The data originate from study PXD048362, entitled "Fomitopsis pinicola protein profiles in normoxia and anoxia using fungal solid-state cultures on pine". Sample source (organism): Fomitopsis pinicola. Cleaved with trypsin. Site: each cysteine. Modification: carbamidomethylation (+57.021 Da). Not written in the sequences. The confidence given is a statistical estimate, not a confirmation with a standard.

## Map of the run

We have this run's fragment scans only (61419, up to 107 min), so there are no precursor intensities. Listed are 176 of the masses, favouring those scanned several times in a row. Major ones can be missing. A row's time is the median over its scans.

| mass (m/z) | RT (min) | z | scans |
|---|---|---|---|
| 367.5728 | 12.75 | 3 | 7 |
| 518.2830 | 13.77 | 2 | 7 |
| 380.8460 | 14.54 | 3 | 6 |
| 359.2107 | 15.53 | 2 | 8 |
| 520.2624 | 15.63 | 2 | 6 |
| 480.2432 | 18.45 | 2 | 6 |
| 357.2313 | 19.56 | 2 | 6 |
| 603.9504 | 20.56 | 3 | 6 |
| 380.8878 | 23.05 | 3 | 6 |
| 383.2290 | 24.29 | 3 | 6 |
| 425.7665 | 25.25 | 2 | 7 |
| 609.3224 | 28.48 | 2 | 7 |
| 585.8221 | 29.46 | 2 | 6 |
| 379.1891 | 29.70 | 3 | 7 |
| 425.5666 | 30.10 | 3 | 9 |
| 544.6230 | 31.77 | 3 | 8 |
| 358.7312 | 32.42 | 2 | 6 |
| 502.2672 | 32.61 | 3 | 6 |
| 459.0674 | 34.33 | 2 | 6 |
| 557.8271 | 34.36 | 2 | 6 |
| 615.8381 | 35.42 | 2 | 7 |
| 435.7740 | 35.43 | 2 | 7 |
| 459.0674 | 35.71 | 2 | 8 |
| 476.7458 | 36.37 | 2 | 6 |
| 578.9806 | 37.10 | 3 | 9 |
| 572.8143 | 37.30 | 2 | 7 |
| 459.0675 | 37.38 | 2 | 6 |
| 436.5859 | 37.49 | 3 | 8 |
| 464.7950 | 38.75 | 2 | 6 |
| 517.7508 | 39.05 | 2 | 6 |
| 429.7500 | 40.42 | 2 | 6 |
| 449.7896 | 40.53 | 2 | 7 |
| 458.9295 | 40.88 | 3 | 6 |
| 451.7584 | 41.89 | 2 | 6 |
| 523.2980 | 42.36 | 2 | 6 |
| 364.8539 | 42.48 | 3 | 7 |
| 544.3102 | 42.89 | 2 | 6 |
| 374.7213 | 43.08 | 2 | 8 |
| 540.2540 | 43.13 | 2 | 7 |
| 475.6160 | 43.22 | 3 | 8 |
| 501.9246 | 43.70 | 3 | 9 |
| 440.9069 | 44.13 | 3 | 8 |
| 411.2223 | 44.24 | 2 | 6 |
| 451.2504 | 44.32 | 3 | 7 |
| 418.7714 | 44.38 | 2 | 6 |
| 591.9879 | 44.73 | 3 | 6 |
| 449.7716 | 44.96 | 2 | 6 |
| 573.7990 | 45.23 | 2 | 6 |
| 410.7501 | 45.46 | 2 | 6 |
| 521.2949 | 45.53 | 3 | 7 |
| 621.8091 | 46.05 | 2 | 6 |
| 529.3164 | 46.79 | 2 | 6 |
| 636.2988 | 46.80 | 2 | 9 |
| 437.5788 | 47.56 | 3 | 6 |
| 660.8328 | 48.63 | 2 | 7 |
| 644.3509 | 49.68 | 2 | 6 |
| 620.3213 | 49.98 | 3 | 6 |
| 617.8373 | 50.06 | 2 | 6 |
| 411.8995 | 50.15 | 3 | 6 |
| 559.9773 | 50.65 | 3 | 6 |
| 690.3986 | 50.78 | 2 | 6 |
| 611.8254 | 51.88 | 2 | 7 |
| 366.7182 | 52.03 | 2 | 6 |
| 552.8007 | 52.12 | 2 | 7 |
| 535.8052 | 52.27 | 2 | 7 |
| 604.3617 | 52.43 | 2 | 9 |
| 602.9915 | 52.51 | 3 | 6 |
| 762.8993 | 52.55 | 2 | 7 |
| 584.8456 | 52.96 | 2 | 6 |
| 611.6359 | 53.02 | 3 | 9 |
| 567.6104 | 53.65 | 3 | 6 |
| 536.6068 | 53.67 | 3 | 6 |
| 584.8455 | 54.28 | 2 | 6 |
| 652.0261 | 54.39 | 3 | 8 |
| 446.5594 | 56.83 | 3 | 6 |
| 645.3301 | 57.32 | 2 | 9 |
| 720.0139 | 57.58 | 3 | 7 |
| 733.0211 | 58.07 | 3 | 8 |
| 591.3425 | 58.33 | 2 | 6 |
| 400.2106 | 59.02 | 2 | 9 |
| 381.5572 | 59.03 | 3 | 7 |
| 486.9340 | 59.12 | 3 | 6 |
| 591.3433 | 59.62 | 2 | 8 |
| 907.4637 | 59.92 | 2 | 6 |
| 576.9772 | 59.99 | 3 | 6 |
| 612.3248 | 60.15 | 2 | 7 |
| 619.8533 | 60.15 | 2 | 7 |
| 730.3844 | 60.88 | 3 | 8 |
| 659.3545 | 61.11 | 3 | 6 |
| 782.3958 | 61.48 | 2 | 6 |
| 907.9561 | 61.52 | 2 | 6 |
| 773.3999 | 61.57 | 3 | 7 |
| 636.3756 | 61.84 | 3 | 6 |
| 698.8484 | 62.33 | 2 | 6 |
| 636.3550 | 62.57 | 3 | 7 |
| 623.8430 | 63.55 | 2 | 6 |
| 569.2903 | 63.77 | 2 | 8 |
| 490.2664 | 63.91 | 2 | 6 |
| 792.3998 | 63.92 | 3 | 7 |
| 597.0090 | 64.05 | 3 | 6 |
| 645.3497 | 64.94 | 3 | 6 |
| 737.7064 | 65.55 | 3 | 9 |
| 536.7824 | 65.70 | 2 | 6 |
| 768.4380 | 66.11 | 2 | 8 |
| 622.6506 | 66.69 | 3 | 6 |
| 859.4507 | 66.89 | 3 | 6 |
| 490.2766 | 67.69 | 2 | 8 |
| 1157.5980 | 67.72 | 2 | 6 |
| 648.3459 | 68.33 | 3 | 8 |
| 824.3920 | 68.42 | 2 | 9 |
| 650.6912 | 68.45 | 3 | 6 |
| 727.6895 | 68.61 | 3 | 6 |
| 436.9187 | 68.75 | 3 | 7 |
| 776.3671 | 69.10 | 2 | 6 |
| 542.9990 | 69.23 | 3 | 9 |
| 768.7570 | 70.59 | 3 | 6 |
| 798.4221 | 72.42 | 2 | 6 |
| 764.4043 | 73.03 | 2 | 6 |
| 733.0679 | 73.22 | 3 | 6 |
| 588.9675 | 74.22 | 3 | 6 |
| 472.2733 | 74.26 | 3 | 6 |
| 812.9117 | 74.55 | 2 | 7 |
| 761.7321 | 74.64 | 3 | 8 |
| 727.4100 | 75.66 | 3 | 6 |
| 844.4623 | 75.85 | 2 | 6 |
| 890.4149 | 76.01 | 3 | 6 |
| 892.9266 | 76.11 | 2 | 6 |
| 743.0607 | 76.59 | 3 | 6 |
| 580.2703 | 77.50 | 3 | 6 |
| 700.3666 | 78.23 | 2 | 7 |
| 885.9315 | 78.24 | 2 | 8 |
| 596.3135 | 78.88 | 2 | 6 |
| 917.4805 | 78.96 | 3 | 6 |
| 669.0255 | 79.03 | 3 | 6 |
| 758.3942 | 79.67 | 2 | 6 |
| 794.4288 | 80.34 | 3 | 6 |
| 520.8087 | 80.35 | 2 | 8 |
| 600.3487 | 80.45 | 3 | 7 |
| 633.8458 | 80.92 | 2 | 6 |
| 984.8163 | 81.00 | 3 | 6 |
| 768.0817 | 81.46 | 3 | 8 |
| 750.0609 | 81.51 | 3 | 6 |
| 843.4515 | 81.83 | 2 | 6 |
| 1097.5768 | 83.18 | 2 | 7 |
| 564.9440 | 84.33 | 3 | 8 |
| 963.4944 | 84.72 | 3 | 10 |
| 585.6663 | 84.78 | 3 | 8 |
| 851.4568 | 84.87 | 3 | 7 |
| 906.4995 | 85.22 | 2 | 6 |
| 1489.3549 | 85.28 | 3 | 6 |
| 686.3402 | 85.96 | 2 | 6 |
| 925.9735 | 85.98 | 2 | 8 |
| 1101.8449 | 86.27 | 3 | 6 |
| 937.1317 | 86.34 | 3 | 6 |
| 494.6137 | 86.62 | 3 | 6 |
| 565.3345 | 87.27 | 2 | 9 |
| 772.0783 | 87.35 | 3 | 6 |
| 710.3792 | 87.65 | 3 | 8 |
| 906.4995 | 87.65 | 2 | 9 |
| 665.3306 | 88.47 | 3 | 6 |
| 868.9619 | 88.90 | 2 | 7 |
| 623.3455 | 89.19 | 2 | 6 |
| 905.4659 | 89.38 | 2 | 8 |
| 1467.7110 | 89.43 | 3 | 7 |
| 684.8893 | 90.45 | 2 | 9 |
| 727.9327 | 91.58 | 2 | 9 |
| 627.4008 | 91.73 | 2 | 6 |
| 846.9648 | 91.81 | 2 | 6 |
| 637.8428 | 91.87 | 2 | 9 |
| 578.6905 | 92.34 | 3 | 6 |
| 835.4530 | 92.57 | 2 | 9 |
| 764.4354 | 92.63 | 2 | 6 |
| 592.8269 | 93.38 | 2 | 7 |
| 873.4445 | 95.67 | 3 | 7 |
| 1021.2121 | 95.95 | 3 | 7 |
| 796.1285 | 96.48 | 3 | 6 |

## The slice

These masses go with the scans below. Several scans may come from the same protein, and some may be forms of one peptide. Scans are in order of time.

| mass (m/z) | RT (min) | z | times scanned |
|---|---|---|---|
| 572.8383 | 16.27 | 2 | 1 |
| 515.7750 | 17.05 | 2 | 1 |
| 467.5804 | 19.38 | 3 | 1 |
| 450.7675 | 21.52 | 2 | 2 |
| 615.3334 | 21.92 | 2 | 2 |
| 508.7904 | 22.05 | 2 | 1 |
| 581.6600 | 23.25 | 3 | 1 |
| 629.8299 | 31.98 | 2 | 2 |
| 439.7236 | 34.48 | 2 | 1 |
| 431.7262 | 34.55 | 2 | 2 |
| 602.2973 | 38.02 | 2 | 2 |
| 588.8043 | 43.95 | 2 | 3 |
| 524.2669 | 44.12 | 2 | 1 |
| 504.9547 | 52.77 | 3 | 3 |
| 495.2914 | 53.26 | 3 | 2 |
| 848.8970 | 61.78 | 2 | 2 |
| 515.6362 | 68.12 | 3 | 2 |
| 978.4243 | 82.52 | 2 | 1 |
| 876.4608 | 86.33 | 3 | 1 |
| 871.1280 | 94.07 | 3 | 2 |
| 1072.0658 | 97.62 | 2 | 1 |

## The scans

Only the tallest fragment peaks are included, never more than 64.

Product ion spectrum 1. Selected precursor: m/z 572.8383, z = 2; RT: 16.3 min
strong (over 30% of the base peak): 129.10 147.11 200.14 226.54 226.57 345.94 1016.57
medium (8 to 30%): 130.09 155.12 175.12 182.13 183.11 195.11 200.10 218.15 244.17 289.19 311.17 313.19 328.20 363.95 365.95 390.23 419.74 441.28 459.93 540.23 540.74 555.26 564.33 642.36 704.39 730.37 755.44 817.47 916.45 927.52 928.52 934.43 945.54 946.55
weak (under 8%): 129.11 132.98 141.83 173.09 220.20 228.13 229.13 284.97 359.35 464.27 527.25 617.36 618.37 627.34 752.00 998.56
Ions assigned: 147.11: y1, 218.15: y2, 289.19: y3, 390.23: y4, 617.36: y6, 704.39: y7, 817.47: y8, 945.54: y9, 1016.57: y10, 200.14: b2, 328.20: b3, 441.28: b4, 642.36: b6, 755.44: b7, 927.52: b9, 464.27: b9 2+, 998.56: b10, 129.10: y1-H2O, 130.09: y1-NH3, 928.52: y9-NH3, 182.13: b2-H2O, 183.11: b2-NH3, 311.17: b3-NH3, 419.74: b8-H2O 2+, 564.33: precursor-NH3 2+, 173.09: internal TA, 200.10: internal AQ, 228.13: internal NI, 313.19: internal AQI
Top hit: KAQISNITAAK (very strong)
Protein: T-complex protein 1 subunit gamma (FOMPIDRAFT_1024271, S8E3P8, Fomitopsis schrenkii)

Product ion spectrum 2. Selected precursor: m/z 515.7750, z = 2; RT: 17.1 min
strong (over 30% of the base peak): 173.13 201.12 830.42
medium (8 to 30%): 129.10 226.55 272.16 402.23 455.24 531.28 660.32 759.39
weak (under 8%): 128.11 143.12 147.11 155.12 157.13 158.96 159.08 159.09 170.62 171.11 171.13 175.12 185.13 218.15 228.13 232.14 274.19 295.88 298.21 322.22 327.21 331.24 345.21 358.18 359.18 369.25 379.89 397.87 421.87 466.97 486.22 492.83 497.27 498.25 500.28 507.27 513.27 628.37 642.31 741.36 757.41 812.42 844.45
Ions assigned: 147.11: y1, 345.21: y3, 402.23: y4, 531.28: y5, 660.32: y6, 759.39: y7, 830.42: y8, 201.12: b2, 272.16: b3, 129.10: y1-H2O, 327.21: y3-H2O, 513.27: y5-H2O, 642.31: y6-H2O, 812.42: y8-H2O, 173.13: a2, 507.27: precursor-NH3 2+, 143.12: internal VA-CO, 171.11: internal VA
Top hit: TVAVEEGPTK (very strong)
Protein: T-complex protein 1 subunit gamma (FOMPIDRAFT_1024271, S8E3P8, Fomitopsis schrenkii)

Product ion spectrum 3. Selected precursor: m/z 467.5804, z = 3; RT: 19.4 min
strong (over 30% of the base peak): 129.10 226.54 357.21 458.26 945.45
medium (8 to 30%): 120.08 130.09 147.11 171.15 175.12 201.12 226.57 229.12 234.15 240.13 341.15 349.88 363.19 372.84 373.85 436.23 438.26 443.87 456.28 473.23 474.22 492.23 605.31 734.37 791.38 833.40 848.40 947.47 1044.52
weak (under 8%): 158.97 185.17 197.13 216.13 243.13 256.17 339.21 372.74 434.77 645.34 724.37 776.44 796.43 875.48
Ions assigned: 147.11: y1, 234.15: y2, 363.19: y3, 492.23: y4, 605.31: y5, 734.37: y6, 791.38: y7, 848.40: y8, 945.45: y9, 473.23: y9 2+, 1044.52: y10, 229.12: b2, 357.21: b3, 456.28: b4, 796.43: b8, 129.10: y1-H2O, 130.09: y1-NH3, 216.13: y2-H2O, 474.22: y4-H2O, 339.21: b3-H2O, 201.12: a2, 197.13: internal VP, 243.13: internal EI, 341.15: internal PGGE
Top hit: VEKVPGGEIEESK (very strong)
Protein: T-complex protein 1 subunit gamma (FOMPIDRAFT_1024271, S8E3P8, Fomitopsis schrenkii)

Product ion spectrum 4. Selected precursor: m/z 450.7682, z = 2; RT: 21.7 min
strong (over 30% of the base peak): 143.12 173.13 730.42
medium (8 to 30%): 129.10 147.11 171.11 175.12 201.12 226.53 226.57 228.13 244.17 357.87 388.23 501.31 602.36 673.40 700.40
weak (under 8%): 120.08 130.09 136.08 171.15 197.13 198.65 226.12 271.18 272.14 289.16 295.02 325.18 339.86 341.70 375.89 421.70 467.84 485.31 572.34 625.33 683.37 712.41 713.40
Ions assigned: 175.12: y1, 289.16: y2, 388.23: y3, 501.31: y4, 602.36: y5, 673.40: y6, 730.42: y7, 171.11: b2, 228.13: b3, 272.14: y2-NH3, 712.41: y7-H2O, 713.40: y7-NH3, 143.12: a2
Top hit: AVGATIVNR (very strong)
Protein: T-complex protein 1 subunit gamma (FOMPIDRAFT_1024271, S8E3P8, Fomitopsis schrenkii)

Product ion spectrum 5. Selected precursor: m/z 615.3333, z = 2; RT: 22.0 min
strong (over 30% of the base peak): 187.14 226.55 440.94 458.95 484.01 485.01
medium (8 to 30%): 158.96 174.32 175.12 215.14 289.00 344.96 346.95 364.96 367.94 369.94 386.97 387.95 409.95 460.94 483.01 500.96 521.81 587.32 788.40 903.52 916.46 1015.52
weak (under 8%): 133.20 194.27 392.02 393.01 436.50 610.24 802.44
Ions assigned: 175.12: y1, 587.32: y6, 788.40: y8, 916.46: y9, 1015.52: y10, 215.14: b2, 187.14: a2
Top hit: TLVQNSGGNAIR (strong)
Protein: T-complex protein 1 subunit gamma (FOMPIDRAFT_1024271, S8E3P8, Fomitopsis schrenkii)

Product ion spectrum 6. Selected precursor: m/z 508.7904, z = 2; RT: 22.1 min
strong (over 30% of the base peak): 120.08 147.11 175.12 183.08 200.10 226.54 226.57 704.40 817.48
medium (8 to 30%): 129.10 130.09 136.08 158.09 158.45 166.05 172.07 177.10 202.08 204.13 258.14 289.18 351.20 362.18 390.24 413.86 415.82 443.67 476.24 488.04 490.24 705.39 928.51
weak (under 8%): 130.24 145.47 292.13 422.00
Relative to scan 1, this peptide measures about 128.10 Da lighter. Shared peaks include scan 1's y1, y3, y4, y7 and y8. Shifted by that mass: that scan's b3 to 200.10 (b2 here).
Ions assigned: 147.11: y1, 289.18: y3, 390.24: y4, 704.40: y7, 817.48: y8, 200.10: b2, 129.10: y1-H2O, 130.09: y1-NH3, 928.51: y9-NH3, 183.08: b2-NH3, 202.08: internal SN
Top hit: AQISNITAAK (very strong)
Protein: T-complex protein 1 subunit gamma (FOMPIDRAFT_1024271, S8E3P8, Fomitopsis schrenkii)

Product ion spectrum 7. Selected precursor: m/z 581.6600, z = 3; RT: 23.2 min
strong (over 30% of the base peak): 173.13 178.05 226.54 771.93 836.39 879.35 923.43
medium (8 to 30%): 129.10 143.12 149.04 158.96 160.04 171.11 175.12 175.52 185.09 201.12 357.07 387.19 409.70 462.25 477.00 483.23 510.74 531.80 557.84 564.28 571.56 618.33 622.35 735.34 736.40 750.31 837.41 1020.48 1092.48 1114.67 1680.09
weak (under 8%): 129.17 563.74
Ions assigned: 175.12: y1, 1114.67: y10, 557.84: y10 2+, 622.35: y11 2+, 736.40: y13 2+, 771.93: y14 2+, 201.12: b2, 173.13: a2
Top hit: TVAVEEGPTKTVDIKR (strong)
Protein: T-complex protein 1 subunit gamma (FOMPIDRAFT_1024271, S8E3P8, Fomitopsis schrenkii)

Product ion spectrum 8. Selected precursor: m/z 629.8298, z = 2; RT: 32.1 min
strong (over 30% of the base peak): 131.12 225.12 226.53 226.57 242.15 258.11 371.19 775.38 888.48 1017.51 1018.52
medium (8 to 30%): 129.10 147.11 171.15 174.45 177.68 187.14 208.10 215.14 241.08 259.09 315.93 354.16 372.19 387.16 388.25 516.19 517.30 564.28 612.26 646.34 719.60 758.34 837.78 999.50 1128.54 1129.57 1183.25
Ions assigned: 147.11: y1, 388.25: y3, 517.30: y4, 646.34: y5, 775.38: y6, 888.48: y7, 1017.51: y8, 242.15: b2, 371.19: b3, 129.10: y1-H2O, 999.50: y8-H2O, 1128.54: y9-NH3, 564.28: y9-H2O 2+, 225.12: b2-NH3, 354.16: b3-NH3, 241.08: internal EE-H2O, 258.11: internal QE, 259.09: internal EE, 516.19: internal EEEQ
Top hit: IQEIEEEQIK (very strong)
Protein: T-complex protein 1 subunit gamma (FOMPIDRAFT_1024271, S8E3P8, Fomitopsis schrenkii)

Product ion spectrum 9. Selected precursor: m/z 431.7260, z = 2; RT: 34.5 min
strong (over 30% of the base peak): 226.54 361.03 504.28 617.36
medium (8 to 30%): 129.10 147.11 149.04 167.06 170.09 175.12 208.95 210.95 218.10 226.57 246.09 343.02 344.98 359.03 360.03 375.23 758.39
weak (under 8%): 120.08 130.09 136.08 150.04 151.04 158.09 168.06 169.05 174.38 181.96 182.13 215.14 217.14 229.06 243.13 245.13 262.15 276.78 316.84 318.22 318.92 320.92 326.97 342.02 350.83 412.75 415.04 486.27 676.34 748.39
Ions assigned: 175.12: y1, 262.15: y2, 375.23: y3, 504.28: y4, 617.36: y5, 246.09: b2, 158.09: y1-NH3, 245.13: y2-NH3, 486.27: y4-H2O, 229.06: b2-NH3, 218.10: a2
Top hit: NMIELSR (very strong)
Protein: T-complex protein 1 subunit gamma (FOMPIDRAFT_1024271, S8E3P8, Fomitopsis schrenkii)

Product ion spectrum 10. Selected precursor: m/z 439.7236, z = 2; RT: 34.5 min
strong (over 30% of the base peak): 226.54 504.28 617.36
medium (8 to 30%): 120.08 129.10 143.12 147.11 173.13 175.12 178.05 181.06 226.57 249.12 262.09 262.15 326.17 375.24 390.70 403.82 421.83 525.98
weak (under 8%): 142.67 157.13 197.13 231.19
Relative to scan 9, the neutral mass is about 16.00 Da heavier. Shared peaks include scan 9's y1, y2, y3, y4 and y5. Shifted by that mass: that scan's b2 to 262.09.
Ions assigned: 175.12: y1, 262.15: y2, 375.24: y3, 504.28: y4, 617.36: y5, 262.09: b2
Top hit: NM(ox)IELSR (very strong)
Protein: T-complex protein 1 subunit gamma (FOMPIDRAFT_1024271, S8E3P8, Fomitopsis schrenkii)

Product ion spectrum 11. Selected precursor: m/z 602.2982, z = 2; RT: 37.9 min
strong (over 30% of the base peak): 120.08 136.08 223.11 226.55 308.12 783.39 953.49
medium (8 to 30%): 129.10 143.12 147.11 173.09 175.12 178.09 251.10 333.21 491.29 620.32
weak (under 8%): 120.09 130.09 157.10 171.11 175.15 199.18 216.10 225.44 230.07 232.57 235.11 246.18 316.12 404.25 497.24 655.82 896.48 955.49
Ions assigned: 147.11: y1, 246.18: y2, 333.21: y3, 404.25: y4, 491.29: y5, 620.32: y6, 783.39: y7, 896.48: y8, 953.49: y9, 251.10: b2, 308.12: b3, 129.10: y1-H2O, 130.09: y1-NH3, 223.11: a2, 143.12: internal GL-CO, 171.11: internal GL, 497.24: internal YGLY, 136.08: immonium Y
Top hit: SYGLYESASVK (very strong)
Protein: T-complex protein 1 subunit gamma (FOMPIDRAFT_1024271, S8E3P8, Fomitopsis schrenkii)

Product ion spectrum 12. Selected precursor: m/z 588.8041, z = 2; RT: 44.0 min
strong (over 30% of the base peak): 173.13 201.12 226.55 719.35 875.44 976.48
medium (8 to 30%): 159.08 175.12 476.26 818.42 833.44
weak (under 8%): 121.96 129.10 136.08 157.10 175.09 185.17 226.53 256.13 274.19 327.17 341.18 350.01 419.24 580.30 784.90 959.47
Ions assigned: 175.12: y1, 419.24: y3, 476.26: y4, 719.35: y6, 818.42: y7, 875.44: y8, 976.48: y9, 201.12: b2, 959.47: y9-NH3, 341.18: b4-H2O, 173.13: a2, 129.10: internal GV-CO, 157.10: internal GV, 159.08: internal TG
Top hit: SITGVENGPFR (very strong)
Protein: T-complex protein 1 subunit gamma (FOMPIDRAFT_1024271, S8E3P8, Fomitopsis schrenkii)

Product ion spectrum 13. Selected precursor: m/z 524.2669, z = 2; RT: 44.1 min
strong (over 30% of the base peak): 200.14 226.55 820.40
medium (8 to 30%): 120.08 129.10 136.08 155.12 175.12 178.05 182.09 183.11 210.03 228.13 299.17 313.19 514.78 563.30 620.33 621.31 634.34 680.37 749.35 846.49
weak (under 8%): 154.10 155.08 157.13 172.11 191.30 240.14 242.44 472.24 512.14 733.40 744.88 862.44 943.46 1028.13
Ions assigned: 175.12: y1, 563.30: y5, 634.34: y6, 749.35: y7, 820.40: y8, 228.13: b2, 299.17: b3, 200.14: a2
Top hit: NLADAMSVAR (very strong)
Protein: T-complex protein 1 subunit gamma (FOMPIDRAFT_1024271, S8E3P8, Fomitopsis schrenkii)

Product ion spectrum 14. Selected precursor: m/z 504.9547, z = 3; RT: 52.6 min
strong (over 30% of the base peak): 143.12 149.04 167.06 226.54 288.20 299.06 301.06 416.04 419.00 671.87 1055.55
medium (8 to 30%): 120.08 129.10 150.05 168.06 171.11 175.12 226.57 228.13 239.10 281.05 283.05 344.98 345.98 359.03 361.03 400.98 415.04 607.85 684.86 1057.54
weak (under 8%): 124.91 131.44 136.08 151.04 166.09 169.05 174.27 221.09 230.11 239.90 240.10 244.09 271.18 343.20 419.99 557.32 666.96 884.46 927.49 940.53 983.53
Against scan 4, the neutral mass is about 612.32 Da heavier. Recurring here: that scan's b2, b3 and y1.
Ions assigned: 175.12: y1, 288.20: y2, 557.32: y9 2+, 607.85: y10 2+, 671.87: y12 2+, 171.11: b2, 228.13: b3, 271.18: y2-NH3, 884.46: y7-NH3, 983.53: y8-NH3, 143.12: a2, 230.11: internal GAT, 343.20: internal GATI
Top hit: AVGATIVNRVEDLR (strong)
Protein: T-complex protein 1 subunit gamma (FOMPIDRAFT_1024271, S8E3P8, Fomitopsis schrenkii)

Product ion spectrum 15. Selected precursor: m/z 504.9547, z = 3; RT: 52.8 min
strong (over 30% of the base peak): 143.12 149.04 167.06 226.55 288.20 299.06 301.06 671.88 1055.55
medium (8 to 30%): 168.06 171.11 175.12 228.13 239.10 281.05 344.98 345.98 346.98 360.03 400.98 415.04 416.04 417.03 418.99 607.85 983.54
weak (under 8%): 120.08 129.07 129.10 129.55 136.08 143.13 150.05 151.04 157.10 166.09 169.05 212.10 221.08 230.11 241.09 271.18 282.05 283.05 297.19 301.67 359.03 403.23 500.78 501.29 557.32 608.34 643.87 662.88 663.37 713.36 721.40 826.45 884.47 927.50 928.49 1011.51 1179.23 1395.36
Same precursor as scan 14 and at about the same time. Shared peaks include that scan's b2, b3, y1, y2, y9 2+, y10 2+ and y12 2+.
Ions assigned: 175.12: y1, 288.20: y2, 403.23: y3, 500.78: y8 2+, 557.32: y9 2+, 607.85: y10 2+, 671.88: y12 2+, 171.11: b2, 228.13: b3, 271.18: y2-NH3, 662.88: y12-H2O 2+, 663.37: y12-NH3 2+, 143.12: a2, 212.10: internal GAT-H2O, 230.11: internal GAT
Top hit: AVGATIVNRVEDLR (very strong)
Protein: T-complex protein 1 subunit gamma (FOMPIDRAFT_1024271, S8E3P8, Fomitopsis schrenkii)

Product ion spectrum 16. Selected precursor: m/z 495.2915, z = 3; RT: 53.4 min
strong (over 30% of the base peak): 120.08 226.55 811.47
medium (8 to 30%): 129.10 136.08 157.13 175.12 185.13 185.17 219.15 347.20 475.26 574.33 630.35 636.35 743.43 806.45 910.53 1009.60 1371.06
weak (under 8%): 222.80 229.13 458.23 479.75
Ions assigned: 175.12: y1, 347.20: y3, 475.26: y4, 574.33: y5, 636.35: y11 2+, 811.47: b7, 910.53: b8, 1009.60: b9, 458.23: y4-NH3, 229.13: y4-H2O 2+, 185.17: a2
Top hit: VLLRVDDVVQATR (very strong)
Protein: T-complex protein 1 subunit gamma (FOMPIDRAFT_1024271, S8E3P8, Fomitopsis schrenkii)

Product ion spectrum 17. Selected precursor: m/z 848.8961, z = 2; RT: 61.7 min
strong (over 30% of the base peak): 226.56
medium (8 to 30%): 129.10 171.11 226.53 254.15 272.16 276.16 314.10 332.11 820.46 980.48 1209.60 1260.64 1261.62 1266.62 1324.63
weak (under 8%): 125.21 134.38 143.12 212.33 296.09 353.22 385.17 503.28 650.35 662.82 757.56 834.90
Ions assigned: 276.16: y2, 503.28: y4, 650.35: y5, 820.46: y7, 980.48: y8, 1209.60: y10, 1266.62: y11, 332.11: b3, 129.10: y1-H2O, 314.10: b3-H2O
Top hit: ESDVGTQCGLFNIEK (very strong)
Protein: T-complex protein 1 subunit gamma (FOMPIDRAFT_1024271, S8E3P8, Fomitopsis schrenkii)

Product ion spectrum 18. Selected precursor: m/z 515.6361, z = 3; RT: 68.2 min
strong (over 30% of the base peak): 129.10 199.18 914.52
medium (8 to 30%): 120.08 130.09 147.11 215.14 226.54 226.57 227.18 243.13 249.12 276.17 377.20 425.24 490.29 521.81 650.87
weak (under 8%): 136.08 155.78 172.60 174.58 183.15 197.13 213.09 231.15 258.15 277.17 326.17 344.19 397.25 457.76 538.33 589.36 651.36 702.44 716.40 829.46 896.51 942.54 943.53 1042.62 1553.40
Ions assigned: 147.11: y1, 377.20: y3, 490.29: y4, 589.36: y5, 702.44: y6, 914.52: y8, 457.76: y8 2+, 1042.62: y9, 521.81: y9 2+, 716.40: y12 2+, 227.18: b2, 129.10: y1-H2O, 130.09: y1-NH3, 258.15: y2-H2O, 896.51: y8-H2O, 650.87: y11-H2O 2+, 651.36: y11-NH3 2+, 199.18: a2, 197.13: internal IT-H2O, 213.09: internal PD, 215.14: internal IT, 243.13: internal LE, 326.17: internal PDL, 425.24: internal PDLV, 538.33: internal PDLVI, 120.08: immonium F
Top hit: ILEFKPDLVITEK (very strong)
Protein: T-complex protein 1 subunit gamma (FOMPIDRAFT_1024271, S8E3P8, Fomitopsis schrenkii)

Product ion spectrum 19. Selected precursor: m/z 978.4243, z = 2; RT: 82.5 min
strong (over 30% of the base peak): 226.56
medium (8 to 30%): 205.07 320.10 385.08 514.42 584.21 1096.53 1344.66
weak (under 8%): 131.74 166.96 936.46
Ions assigned: 1096.53: y9, 1344.66: y11, 205.07: b2, 320.10: b3
Top hit: M(ox)GDEYFTFLTECTTPK (strong)
Protein: T-complex protein 1 subunit gamma (FOMPIDRAFT_1024271, S8E3P8, Fomitopsis schrenkii)

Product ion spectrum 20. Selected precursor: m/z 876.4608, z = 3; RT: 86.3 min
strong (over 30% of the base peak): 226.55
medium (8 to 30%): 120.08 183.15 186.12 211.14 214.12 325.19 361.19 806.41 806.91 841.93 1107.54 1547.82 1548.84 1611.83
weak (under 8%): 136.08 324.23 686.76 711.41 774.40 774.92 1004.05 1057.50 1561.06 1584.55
Ions assigned: 711.41: y7, 1611.83: y17, 806.41: y17 2+, 841.93: y18 2+, 214.12: b2, 361.19: b3, 1547.82: y17-CH4SO, 186.12: a2, 324.23: internal PIL, 325.19: internal NPI, 120.08: immonium F, 806.91: y17 2+ isotope
Top hit: NVFFNPILAPGGGATEM(ox)AISVGLHAK (weak)
Protein: T-complex protein 1 subunit gamma (FOMPIDRAFT_1024271, S8E3P8, Fomitopsis schrenkii), if the peptide is right

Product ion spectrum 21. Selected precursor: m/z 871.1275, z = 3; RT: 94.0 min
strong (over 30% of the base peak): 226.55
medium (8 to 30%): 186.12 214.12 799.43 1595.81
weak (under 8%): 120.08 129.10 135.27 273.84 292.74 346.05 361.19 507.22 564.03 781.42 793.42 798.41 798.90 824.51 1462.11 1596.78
Ions assigned: 824.51: y8, 1595.81: y17, 798.41: y17 2+, 214.12: b2, 361.19: b3, 129.10: y1-H2O, 186.12: a2, 120.08: immonium F
Top hit: NVFFNPILAPGGGATEMAISVGLHAK (weak)
Protein: T-complex protein 1 subunit gamma (FOMPIDRAFT_1024271, S8E3P8, Fomitopsis schrenkii), if the peptide is right

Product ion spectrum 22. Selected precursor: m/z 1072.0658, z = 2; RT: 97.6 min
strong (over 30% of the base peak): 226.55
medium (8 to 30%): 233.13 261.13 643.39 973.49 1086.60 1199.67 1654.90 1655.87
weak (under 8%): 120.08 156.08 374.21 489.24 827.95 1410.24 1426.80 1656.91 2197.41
Ions assigned: 643.39: y6, 973.49: y9, 1086.60: y10, 1199.67: y11, 1426.80: y14, 1654.90: y16, 827.95: y16 2+, 261.13: b2, 374.21: b3, 489.24: b4, 233.13: a2
Top hit: M(ox)ILDPMGGILLTNDGNAILR (strong)
Protein: T-complex protein 1 subunit gamma (FOMPIDRAFT_1024271, S8E3P8, Fomitopsis schrenkii)

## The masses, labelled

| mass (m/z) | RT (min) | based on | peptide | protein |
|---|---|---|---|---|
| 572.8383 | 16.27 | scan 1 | KAQISNITAAK | T-complex protein 1 subunit gamma (S8E3P8) |
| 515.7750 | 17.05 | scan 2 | TVAVEEGPTK | T-complex protein 1 subunit gamma (S8E3P8) |
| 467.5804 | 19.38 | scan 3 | VEKVPGGEIEESK | T-complex protein 1 subunit gamma (S8E3P8) |
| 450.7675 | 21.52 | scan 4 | AVGATIVNR | T-complex protein 1 subunit gamma (S8E3P8) |
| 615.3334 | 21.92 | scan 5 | TLVQNSGGNAIR | T-complex protein 1 subunit gamma (S8E3P8) |
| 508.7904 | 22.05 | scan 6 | AQISNITAAK | T-complex protein 1 subunit gamma (S8E3P8) |
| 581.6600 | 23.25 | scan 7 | TVAVEEGPTKTVDIKR | T-complex protein 1 subunit gamma (S8E3P8) |
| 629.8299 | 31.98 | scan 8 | IQEIEEEQIK | T-complex protein 1 subunit gamma (S8E3P8) |
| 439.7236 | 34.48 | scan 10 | NM(ox)IELSR | T-complex protein 1 subunit gamma (S8E3P8) |
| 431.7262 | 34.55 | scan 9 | NMIELSR | T-complex protein 1 subunit gamma (S8E3P8) |
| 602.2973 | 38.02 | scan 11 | SYGLYESASVK | T-complex protein 1 subunit gamma (S8E3P8) |
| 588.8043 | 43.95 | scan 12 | SITGVENGPFR | T-complex protein 1 subunit gamma (S8E3P8) |
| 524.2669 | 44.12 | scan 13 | NLADAMSVAR | T-complex protein 1 subunit gamma (S8E3P8) |
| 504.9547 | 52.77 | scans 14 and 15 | AVGATIVNRVEDLR | T-complex protein 1 subunit gamma (S8E3P8) |
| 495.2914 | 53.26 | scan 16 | VLLRVDDVVQATR | T-complex protein 1 subunit gamma (S8E3P8) |
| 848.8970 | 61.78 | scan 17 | ESDVGTQCGLFNIEK | T-complex protein 1 subunit gamma (S8E3P8) |
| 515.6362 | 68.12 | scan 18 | ILEFKPDLVITEK | T-complex protein 1 subunit gamma (S8E3P8) |
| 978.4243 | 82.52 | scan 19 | M(ox)GDEYFTFLTECTTPK | T-complex protein 1 subunit gamma (S8E3P8) |
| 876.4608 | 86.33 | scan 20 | NVFFNPILAPGGGATEM(ox)AISVGLHAK (uncertain) | T-complex protein 1 subunit gamma (S8E3P8), if the peptide is right |
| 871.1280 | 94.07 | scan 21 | NVFFNPILAPGGGATEMAISVGLHAK (uncertain) | T-complex protein 1 subunit gamma (S8E3P8), if the peptide is right |
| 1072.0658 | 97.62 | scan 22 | M(ox)ILDPMGGILLTNDGNAILR | T-complex protein 1 subunit gamma (S8E3P8) |

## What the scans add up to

- Scans 1, 2, 3, 4, 5, 6, 7, 8, 9, 10, 11, 12, 13, 14, 15, 16, 17, 18, 19 and 22: 18 peptides of T-complex protein 1 subunit gamma (FOMPIDRAFT_1024271, S8E3P8, Fomitopsis schrenkii). These scans cover residues 23-33, 51-70, 81-87, 184-199, 203-215, 269-278, 284-296, 328-372, 392-401, 430-440, 452-463, 493-503 and 516-528 of its 546 residues. Scans 20 and 21 may belong here too.